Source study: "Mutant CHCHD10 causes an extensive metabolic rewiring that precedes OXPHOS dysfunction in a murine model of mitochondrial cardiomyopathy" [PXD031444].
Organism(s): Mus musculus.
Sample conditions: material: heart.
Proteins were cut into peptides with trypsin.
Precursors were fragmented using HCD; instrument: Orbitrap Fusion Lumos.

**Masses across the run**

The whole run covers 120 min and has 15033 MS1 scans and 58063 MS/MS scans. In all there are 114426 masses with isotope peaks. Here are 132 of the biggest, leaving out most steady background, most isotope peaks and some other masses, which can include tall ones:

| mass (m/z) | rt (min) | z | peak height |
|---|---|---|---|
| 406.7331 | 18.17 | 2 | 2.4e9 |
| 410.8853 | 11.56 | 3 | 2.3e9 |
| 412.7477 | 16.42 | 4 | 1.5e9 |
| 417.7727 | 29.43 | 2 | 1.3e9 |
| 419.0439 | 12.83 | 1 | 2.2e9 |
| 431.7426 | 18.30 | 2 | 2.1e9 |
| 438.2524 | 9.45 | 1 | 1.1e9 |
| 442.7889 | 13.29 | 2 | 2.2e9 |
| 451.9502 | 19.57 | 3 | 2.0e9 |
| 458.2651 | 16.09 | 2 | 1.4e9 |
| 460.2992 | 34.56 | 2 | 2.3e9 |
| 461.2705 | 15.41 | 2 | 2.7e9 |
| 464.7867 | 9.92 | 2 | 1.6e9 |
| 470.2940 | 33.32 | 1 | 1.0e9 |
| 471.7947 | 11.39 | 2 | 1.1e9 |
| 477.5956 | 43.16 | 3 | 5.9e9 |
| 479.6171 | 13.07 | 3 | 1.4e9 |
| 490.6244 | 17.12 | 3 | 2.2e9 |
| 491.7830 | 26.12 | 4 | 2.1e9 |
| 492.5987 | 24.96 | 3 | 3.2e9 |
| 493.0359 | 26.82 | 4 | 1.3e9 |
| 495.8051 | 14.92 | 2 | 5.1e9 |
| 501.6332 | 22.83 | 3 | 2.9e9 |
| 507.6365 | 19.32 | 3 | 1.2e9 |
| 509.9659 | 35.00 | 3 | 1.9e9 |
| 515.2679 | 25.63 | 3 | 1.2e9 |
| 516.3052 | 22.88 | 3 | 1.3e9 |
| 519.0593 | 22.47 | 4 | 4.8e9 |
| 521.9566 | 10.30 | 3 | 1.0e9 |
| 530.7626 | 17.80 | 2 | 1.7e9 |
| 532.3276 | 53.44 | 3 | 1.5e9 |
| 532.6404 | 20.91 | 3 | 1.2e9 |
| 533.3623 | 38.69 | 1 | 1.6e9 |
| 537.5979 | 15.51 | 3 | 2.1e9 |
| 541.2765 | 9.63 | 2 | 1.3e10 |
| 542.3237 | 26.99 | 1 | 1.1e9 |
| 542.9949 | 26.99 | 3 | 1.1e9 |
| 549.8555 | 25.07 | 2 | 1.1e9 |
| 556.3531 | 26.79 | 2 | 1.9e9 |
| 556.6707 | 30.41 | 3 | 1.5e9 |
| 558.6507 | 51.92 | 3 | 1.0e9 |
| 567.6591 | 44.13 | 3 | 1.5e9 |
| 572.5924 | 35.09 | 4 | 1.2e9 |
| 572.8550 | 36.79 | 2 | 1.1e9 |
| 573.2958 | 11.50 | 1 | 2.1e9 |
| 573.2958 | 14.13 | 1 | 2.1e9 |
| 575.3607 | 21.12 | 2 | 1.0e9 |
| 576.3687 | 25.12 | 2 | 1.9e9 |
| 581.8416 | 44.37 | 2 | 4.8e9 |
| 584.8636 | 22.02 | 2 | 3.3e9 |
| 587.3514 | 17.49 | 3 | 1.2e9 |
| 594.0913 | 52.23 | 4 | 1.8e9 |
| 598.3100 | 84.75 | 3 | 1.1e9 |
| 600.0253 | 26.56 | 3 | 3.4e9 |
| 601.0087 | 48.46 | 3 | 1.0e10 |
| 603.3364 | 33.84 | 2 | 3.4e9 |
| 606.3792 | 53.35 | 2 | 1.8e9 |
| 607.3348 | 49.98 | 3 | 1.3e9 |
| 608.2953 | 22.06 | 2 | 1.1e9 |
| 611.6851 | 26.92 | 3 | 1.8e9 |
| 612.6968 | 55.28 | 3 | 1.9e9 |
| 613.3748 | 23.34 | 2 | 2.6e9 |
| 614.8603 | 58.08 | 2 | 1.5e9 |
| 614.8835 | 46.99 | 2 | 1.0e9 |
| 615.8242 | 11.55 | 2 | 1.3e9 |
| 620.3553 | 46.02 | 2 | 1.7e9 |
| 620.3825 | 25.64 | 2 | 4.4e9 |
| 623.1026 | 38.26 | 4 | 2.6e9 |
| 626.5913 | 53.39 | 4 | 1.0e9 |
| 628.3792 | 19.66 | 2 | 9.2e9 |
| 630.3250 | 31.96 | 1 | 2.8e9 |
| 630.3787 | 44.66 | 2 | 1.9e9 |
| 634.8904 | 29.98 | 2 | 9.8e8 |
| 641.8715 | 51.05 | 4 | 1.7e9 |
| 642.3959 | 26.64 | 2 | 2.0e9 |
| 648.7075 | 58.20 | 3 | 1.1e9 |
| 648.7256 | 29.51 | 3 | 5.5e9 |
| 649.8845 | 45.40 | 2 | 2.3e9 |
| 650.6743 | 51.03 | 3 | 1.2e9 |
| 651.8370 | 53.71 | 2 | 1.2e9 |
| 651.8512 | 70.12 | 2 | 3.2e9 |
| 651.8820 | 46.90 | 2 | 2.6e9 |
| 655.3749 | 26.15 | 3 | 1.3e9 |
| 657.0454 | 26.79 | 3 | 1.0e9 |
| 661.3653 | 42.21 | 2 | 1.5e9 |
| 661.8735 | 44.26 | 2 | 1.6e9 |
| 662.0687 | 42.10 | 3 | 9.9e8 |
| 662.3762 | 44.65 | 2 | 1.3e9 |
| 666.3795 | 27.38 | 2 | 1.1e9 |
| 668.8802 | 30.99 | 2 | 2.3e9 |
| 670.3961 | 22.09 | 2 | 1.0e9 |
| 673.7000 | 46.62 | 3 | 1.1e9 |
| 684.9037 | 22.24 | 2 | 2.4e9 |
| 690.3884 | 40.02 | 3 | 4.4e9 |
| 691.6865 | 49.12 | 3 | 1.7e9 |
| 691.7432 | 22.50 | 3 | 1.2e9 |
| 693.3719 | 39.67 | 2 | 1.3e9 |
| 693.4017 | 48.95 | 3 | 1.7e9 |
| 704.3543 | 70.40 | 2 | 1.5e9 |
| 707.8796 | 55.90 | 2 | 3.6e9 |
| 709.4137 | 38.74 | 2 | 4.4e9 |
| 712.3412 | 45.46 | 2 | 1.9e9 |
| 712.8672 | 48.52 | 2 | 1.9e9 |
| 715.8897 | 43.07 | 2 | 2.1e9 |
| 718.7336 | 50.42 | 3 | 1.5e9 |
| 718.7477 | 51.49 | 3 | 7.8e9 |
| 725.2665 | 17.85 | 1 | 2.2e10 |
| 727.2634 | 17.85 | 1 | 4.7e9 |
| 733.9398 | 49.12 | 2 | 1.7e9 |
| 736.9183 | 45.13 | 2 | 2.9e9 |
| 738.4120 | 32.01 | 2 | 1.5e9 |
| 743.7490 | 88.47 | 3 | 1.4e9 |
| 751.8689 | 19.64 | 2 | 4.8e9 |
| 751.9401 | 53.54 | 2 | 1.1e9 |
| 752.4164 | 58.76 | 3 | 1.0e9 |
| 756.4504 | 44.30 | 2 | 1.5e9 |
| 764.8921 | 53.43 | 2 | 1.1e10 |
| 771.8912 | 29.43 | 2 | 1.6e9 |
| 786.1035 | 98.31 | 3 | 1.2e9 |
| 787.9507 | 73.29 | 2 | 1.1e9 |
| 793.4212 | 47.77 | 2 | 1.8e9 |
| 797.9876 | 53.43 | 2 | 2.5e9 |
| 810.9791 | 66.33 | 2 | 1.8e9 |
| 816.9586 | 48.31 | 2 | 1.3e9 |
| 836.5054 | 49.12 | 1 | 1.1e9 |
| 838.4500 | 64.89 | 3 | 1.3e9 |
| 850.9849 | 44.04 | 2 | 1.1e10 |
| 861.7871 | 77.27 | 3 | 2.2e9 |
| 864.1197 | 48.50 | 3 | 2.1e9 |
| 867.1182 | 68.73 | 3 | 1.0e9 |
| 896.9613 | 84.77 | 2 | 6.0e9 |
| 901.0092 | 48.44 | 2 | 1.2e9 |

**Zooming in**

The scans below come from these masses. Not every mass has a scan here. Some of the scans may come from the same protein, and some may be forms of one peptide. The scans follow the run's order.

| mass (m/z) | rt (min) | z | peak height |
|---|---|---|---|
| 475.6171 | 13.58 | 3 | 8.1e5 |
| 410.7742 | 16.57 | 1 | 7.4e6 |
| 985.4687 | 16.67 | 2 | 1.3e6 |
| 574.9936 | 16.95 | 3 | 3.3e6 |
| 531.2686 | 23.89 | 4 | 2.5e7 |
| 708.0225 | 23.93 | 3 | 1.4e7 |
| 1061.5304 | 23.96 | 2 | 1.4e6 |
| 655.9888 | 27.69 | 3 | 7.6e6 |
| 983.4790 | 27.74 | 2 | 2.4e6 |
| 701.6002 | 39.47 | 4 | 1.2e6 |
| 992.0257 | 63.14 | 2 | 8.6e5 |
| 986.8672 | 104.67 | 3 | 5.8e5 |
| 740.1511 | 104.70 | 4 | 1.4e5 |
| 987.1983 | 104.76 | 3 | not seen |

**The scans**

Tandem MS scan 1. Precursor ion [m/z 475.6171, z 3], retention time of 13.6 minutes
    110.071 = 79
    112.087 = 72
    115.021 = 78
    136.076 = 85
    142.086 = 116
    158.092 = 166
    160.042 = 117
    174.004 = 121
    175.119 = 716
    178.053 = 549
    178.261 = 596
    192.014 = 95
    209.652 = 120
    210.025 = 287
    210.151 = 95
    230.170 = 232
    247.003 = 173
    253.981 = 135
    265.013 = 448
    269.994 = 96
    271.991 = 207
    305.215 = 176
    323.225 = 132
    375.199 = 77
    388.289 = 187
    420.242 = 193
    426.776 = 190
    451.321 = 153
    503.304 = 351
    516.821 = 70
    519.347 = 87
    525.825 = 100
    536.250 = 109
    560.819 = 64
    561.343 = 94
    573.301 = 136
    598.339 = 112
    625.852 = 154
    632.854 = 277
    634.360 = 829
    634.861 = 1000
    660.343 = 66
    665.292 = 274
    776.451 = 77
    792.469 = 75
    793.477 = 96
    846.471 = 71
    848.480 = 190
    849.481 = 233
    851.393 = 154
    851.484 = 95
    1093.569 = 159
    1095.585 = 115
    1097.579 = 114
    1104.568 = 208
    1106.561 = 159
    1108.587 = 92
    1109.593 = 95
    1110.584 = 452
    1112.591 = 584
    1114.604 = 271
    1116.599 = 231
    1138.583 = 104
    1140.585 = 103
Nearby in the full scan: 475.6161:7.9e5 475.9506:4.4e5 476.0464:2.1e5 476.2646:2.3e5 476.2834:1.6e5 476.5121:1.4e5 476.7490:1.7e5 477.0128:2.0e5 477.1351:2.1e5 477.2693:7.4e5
Peaks accounted for: y1 (175.119), y3 (375.199), y5 (573.301), y6^2 (503.304), b1 (420.242), b2^2 (426.776), b4^2 (525.825), b5^2 (561.343), y1-17 (158.092), b4-18^2 (516.821), immonium R-17 (112.087), intact tag (305.215)
What it could be:
1. [TMTpro]-DK[TMTpro]PTAER | highly likely
Protein: Cytohesin-3 (Cyth3, O08967)

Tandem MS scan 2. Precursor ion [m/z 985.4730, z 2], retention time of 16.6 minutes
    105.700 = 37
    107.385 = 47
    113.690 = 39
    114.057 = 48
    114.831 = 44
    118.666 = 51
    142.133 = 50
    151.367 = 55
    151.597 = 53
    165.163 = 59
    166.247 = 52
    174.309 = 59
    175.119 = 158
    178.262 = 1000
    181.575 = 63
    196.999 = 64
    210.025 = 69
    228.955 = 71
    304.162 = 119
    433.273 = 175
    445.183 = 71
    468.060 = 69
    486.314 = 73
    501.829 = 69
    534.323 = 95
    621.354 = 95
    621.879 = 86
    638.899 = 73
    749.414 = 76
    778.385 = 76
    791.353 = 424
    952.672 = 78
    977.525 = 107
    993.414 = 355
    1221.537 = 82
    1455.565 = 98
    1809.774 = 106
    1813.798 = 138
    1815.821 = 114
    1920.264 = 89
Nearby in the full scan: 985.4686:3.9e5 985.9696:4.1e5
Peaks accounted for: y1 (175.119), y2 (304.162), y6 (791.353), y8 (993.414), y10 (1221.537), b1 (433.273), b2 (534.323), b3 (621.354), b4 (749.414), b6 (977.525), y7-17^2 (445.183)
What it could be:
1. [TMTpro]-QTSQLDSDQETEER | almost certain
Protein: 12S rRNA N(4)-cytidine methyltransferase METTL15 (Mettl15, Q9DCL4)

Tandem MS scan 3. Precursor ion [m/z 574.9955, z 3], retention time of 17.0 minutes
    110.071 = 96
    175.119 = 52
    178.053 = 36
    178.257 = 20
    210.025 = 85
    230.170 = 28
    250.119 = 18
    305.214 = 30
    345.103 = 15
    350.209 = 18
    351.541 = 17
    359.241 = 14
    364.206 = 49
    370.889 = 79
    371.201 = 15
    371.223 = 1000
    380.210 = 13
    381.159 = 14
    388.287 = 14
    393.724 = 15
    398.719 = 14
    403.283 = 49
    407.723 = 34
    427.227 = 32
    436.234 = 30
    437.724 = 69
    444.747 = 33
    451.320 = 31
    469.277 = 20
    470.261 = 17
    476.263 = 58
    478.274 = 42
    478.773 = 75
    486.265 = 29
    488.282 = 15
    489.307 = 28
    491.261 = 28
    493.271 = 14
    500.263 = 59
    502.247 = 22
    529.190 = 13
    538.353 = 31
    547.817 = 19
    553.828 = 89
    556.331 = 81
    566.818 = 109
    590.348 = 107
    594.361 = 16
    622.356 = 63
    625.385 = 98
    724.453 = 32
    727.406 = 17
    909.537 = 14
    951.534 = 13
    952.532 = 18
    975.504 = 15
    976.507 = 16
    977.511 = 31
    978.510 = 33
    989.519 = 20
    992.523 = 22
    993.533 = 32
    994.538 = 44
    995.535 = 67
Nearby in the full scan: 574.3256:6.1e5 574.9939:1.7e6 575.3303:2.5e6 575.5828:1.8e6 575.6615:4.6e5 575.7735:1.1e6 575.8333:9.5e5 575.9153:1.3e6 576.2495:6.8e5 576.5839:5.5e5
Peaks accounted for: y1 (451.320), y2 (538.353), y3 (625.385), y4 (724.453), y6 (909.537), b3 (590.348), b4 (727.406), b4^2 (364.206), b5^2 (407.723), b6^2 (436.234), b7^2 (500.263), b5-18^2 (398.719), b6-18^2 (427.227), b7-18^2 (491.261), immonium H (110.071), intact tag (305.214)
What it could be:
1. [TMTpro]-VADHSGQVSSK[TMTpro] | almost certain
Protein: COMM domain-containing protein 6 (Commd6, Q3V4B5)

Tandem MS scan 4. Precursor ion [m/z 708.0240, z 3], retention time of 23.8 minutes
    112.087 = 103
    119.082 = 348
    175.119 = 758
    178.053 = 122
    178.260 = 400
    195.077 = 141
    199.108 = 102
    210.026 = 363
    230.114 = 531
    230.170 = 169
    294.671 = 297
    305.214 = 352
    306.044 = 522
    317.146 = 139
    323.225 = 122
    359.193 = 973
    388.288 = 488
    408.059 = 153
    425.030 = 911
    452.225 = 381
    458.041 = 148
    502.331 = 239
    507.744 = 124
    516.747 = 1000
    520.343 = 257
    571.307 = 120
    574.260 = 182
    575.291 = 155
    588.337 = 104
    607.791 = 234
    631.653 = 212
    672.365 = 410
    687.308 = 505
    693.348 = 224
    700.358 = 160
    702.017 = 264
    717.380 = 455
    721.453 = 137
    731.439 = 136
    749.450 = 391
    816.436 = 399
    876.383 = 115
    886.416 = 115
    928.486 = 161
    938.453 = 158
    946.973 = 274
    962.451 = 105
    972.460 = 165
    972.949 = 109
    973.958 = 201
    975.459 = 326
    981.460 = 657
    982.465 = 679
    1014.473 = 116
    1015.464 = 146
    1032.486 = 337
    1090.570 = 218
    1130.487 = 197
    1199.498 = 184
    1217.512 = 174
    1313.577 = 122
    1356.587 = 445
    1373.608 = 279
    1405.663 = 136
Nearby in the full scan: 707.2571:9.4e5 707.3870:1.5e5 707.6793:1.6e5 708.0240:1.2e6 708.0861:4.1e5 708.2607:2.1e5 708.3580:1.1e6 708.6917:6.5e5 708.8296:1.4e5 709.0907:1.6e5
Peaks accounted for: y1 (175.119), y4 (588.337), y4^2 (294.671), y5 (717.380), y5^2 (359.193), y7^2 (452.225), y8 (1032.486), y8^2 (516.747), y9^2 (574.260), y11 (1373.608), y11^2 (687.308), y13^2 (946.973), y13^3 (631.653), b2 (230.114), b3 (317.146), b4 (749.450), b7 (1090.570), y4-17 (571.307), y5-17 (700.358), y7-17 (886.416), y8-18 (1014.473), y8-17 (1015.464), y8-18^2 (507.744), y9-17 (1130.487), y11-17 (1356.587), y13-17^2 (938.453), b4-18 (731.439), a4 (721.453), parent-18^3 (702.017), SK[TMTpro]-18 internal (502.331), SK[TMTpro] internal (520.343), immonium R-17 (112.087), intact tag (305.214)
What it could be:
1. TQSK[TMTpro]PEDEADEWARR | almost certain
Protein: LIM domain-binding protein 3 (Ldb3, Q9JKS4)

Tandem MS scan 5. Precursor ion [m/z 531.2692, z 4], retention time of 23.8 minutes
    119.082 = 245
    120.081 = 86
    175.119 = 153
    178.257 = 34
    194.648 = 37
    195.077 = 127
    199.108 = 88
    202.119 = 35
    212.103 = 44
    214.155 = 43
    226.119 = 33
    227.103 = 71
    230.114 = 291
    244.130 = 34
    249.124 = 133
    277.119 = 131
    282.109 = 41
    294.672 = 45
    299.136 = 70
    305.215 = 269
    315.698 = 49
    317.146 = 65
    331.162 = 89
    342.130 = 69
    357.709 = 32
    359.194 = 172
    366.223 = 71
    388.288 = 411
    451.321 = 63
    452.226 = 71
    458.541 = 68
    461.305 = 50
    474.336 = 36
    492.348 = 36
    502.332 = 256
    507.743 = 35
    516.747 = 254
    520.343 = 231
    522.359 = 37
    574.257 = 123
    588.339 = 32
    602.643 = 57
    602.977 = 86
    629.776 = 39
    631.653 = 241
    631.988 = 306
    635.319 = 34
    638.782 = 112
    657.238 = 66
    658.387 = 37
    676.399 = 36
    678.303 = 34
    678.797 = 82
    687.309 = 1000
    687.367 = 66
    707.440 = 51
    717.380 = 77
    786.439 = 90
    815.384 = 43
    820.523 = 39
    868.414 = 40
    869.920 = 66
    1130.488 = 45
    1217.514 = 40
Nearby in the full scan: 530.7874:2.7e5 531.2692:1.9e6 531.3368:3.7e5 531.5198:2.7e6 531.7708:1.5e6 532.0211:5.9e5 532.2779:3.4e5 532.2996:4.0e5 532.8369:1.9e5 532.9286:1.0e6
Same neutral mass as scan 4, at another charge and at about the same time. Shared peaks include that scan's y4^2, y5, y5^2, y7^2, y8^2, y9^2, y11^2 and y13^3.
Peaks accounted for: y1 (175.119), y4 (588.339), y4^2 (294.672), y5 (717.380), y5^2 (359.194), y7^2 (452.226), y8^2 (516.747), y9^2 (574.257), y10^2 (638.782), y11^2 (687.309), y11^3 (458.541), y12^3 (602.643), y13^3 (631.653), b2 (230.114), b3 (317.146), y6-17 (815.384), y8-18^2 (507.743), y9-17 (1130.488), y10-18^2 (629.776), y11-18^2 (678.303), y11-17^2 (678.797), b2-18 (212.103), b3-18 (299.136), b4-18^2 (366.223), a2 (202.119), PE-28 internal (199.108), PE internal (227.103), PED internal (342.130), SK[TMTpro]-28 internal (492.348), SK[TMTpro]-18 internal (502.332), SK[TMTpro] internal (520.343), PEDEAD internal (657.238), intact tag (305.215), y12^3 isotope (602.977), y13^3 isotope (631.988)
What it could be:
1. TQSK[TMTpro]PEDEADEWARR | almost certain
Protein: LIM domain-binding protein 3 (Ldb3, Q9JKS4)

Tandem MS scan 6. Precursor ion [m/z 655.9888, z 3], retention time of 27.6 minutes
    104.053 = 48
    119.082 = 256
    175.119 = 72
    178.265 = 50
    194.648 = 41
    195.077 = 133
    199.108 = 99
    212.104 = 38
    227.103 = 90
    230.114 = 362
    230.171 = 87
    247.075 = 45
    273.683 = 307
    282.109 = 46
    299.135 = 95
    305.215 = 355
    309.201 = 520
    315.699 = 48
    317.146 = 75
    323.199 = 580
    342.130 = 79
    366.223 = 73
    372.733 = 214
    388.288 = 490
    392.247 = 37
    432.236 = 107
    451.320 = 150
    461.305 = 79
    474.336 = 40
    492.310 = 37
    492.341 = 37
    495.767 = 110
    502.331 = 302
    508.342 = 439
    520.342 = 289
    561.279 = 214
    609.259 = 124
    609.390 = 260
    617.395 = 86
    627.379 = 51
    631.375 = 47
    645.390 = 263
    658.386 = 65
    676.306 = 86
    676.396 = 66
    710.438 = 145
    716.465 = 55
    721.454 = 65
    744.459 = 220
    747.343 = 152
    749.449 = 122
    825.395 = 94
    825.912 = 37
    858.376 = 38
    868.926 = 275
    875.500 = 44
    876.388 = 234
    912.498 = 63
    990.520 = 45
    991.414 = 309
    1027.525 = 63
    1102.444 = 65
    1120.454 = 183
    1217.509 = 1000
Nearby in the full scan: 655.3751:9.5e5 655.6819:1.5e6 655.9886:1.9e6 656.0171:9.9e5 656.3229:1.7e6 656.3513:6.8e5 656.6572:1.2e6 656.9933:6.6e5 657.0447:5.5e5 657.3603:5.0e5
Against scan 5, the neutral mass is about 156.10 Da lighter. The peaks in common include scan 5's b2, b3 and y1. Shifted by that mass, divided by the ion's charge: scan 5's y4 to 432.236 (y3 here), y5 to 561.279 (y4 here), y11^2 to 609.259 (y10^2 here).
Peaks accounted for: y1 (175.119), y3 (432.236), y4 (561.279), y5 (676.306), y6 (747.343), y7 (876.388), y8 (991.414), y9 (1120.454), y10 (1217.509), y10^2 (609.259), y12^2 (868.926), b2 (230.114), b3 (317.146), b4 (749.449), y7-18 (858.376), y9-18 (1102.444), b2-18 (212.104), b3-18 (299.135), b4-18^2 (366.223), a4 (721.454), PED internal (342.130), SK[TMTpro]P internal (617.395), intact tag (305.215)
What it could be:
1. TQSK[TMTpro]PEDEADEWAR | almost certain
Protein: LIM domain-binding protein 3 (Ldb3, Q9JKS4)

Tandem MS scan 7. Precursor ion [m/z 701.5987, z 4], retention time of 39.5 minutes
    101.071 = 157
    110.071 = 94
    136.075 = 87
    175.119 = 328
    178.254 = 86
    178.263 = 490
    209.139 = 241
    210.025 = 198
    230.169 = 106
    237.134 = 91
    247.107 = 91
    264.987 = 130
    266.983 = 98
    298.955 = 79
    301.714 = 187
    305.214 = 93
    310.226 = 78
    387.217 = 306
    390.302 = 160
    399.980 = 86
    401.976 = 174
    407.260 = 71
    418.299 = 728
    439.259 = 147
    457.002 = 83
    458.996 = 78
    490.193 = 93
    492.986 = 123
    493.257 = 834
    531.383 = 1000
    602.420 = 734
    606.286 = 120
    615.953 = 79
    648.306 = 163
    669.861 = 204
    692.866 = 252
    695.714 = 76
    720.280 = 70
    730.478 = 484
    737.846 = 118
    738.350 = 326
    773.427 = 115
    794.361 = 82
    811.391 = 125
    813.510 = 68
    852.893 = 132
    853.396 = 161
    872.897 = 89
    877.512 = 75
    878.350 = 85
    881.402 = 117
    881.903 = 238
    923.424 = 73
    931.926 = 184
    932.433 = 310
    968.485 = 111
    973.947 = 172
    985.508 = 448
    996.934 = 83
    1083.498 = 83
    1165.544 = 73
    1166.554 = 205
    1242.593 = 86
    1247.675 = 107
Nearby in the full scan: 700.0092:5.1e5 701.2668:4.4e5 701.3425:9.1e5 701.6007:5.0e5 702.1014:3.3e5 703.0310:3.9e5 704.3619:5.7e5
Peaks accounted for: y1 (175.119), y6 (773.427), y6^2 (387.217), y8 (985.508), y8^2 (493.257), b1 (418.299), b2 (531.383), b3 (602.420), b4 (730.478), b5 (877.512), y8-17 (968.485), y9-17 (1083.498), y10-17^2 (606.286), b5-64 (813.510), a1 (390.302), immonium Q (101.071), immonium Y (136.075), intact tag (305.214)
What it could be:
1. [TMTpro]-ILAQM[Oxidation]TGTEYM[Oxidation]QDPDEEALRR | highly likely
Protein: LIM domain-binding protein 3 (Ldb3, Q9JKS4)

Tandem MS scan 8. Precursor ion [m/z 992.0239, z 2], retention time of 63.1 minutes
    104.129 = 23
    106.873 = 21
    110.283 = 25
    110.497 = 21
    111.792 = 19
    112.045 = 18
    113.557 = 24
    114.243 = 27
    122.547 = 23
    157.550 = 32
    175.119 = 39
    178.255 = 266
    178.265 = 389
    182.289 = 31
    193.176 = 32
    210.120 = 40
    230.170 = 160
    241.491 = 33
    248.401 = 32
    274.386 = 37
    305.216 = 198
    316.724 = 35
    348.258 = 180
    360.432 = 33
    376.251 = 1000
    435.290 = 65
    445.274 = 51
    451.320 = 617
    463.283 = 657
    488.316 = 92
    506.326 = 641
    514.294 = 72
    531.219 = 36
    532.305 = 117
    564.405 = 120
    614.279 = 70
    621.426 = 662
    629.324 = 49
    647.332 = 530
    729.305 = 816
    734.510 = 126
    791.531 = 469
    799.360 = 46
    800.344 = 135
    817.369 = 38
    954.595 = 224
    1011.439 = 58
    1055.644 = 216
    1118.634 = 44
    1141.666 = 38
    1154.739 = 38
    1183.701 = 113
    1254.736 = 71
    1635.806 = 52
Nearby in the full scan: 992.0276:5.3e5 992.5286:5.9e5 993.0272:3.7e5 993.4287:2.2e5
Peaks accounted for: no assignments
What it could be: no peptide assigned

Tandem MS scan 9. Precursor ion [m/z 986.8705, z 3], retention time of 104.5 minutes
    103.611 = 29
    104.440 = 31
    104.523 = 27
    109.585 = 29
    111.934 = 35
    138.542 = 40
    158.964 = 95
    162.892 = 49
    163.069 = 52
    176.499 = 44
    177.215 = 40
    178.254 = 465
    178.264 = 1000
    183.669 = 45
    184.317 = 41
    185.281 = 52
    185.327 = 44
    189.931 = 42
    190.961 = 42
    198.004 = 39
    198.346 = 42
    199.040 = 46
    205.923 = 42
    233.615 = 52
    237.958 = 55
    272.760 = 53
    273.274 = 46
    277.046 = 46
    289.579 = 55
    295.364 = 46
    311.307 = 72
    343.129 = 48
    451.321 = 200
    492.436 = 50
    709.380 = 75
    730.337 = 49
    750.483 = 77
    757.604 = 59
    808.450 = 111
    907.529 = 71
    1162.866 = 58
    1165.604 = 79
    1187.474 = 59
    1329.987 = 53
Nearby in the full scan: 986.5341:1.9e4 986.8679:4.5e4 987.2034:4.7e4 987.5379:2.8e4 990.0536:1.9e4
Peaks accounted for: y1 (451.321), y3 (750.483), b3 (709.380), b4 (808.450), b5 (907.529), b7 (1165.604)
What it could be:
1. [TMTpro]-FQEVVEETPNALSQTTEWLK[TMTpro] picked at isotope +1 | more likely than not
Protein: T-complex protein 11-like protein 2 (Tcp11l2, Q8K1H7), if the peptide is right

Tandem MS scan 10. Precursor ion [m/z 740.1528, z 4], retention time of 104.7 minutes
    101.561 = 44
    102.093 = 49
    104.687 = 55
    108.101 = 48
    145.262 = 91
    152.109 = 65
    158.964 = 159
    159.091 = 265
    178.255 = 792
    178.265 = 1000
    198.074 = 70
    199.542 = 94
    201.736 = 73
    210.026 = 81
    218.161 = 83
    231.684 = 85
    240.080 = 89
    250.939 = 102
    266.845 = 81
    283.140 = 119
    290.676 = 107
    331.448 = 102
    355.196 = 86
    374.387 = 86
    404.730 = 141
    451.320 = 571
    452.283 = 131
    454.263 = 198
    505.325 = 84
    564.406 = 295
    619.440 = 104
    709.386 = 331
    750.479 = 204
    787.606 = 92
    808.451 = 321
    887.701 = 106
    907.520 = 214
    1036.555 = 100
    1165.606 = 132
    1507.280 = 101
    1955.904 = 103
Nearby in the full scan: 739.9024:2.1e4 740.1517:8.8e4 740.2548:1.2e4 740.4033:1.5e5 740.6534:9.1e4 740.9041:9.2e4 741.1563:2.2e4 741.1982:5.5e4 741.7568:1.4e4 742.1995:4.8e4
Peaks accounted for: y1 (451.320), y2 (564.406), y3 (750.479), b1 (452.283), b3 (709.386), b4 (808.451), b5 (907.520), b6 (1036.555), b7 (1165.606), PNA internal (283.140), immonium W (159.091)
What it could be:
1. [TMTpro]-FQEVVEETPNALSQTTEWLK[TMTpro] | highly likely
Protein: T-complex protein 11-like protein 2 (Tcp11l2, Q8K1H7)

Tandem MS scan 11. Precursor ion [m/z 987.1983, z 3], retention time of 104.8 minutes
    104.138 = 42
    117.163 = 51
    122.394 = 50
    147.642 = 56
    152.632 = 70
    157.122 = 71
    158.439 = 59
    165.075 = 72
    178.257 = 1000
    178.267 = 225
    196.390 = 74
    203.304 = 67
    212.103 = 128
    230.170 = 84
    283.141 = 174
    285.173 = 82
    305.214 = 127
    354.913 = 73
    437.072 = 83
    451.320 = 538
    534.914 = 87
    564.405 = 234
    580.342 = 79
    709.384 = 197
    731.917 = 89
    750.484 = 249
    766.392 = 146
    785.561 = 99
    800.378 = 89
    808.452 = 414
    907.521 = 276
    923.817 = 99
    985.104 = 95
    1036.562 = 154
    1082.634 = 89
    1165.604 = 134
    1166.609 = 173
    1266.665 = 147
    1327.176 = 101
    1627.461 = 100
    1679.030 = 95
Peaks accounted for: y1 (451.320), y2 (564.405), y3 (750.484), b2 (580.342), b3 (709.384), b4 (808.452), b5 (907.521), b6 (1036.562), b7 (1165.604), y10-18^2 (731.917), PN internal (212.103), PNA internal (283.141), intact tag (305.214), b7 isotope (1166.609)
What it could be:
1. [TMTpro]-FQEVVEETPNALSQTTEWLK[TMTpro] picked at isotope +2 | highly likely
2. [TMTpro]-FQEVVEETPN[Deamidated]ALSQTTEWLK[TMTpro] picked at isotope +1 | less likely
Protein: T-complex protein 11-like protein 2 (Tcp11l2, Q8K1H7)

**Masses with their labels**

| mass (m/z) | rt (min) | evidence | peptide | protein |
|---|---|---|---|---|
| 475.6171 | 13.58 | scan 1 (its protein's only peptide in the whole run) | [TMTpro]-DK[TMTpro]PTAER | Cyth3 (rests on one peptide) |
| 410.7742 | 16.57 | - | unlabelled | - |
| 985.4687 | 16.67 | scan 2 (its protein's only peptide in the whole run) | [TMTpro]-QTSQLDSDQETEER | Mettl15 (rests on one peptide) |
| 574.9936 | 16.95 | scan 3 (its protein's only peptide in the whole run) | [TMTpro]-VADHSGQVSSK[TMTpro] | Commd6 (rests on one peptide) |
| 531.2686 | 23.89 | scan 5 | TQSK[TMTpro]PEDEADEWARR | Ldb3 |
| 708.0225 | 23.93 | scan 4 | TQSK[TMTpro]PEDEADEWARR | Ldb3 |
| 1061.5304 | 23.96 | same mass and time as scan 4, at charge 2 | TQSK[TMTpro]PEDEADEWARR | Ldb3 |
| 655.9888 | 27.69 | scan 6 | TQSK[TMTpro]PEDEADEWAR | Ldb3 |
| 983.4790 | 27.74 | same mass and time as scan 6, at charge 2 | TQSK[TMTpro]PEDEADEWAR | Ldb3 |
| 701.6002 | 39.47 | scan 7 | [TMTpro]-ILAQM[Oxidation]TGTEYM[Oxidation]QDPDEEALRR | Ldb3 |
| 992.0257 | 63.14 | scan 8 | unlabelled | - |
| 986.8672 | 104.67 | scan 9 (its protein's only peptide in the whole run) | [TMTpro]-FQEVVEETPNALSQTTEWLK[TMTpro] picked at isotope +1 (uncertain) | Tcp11l2, if the peptide is right (rests on one peptide) |
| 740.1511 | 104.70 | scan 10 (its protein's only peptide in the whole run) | [TMTpro]-FQEVVEETPNALSQTTEWLK[TMTpro] | Tcp11l2 (rests on one peptide) |
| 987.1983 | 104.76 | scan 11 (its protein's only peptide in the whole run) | [TMTpro]-FQEVVEETPNALSQTTEWLK[TMTpro] picked at isotope +2 | Tcp11l2 (rests on one peptide) |

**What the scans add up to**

- Scans 4, 5, 6 and 7: 3 peptides of LIM domain-binding protein 3 (Ldb3, Q9JKS4). These scans cover residues 249-263 and 274-294 of its 723 residues.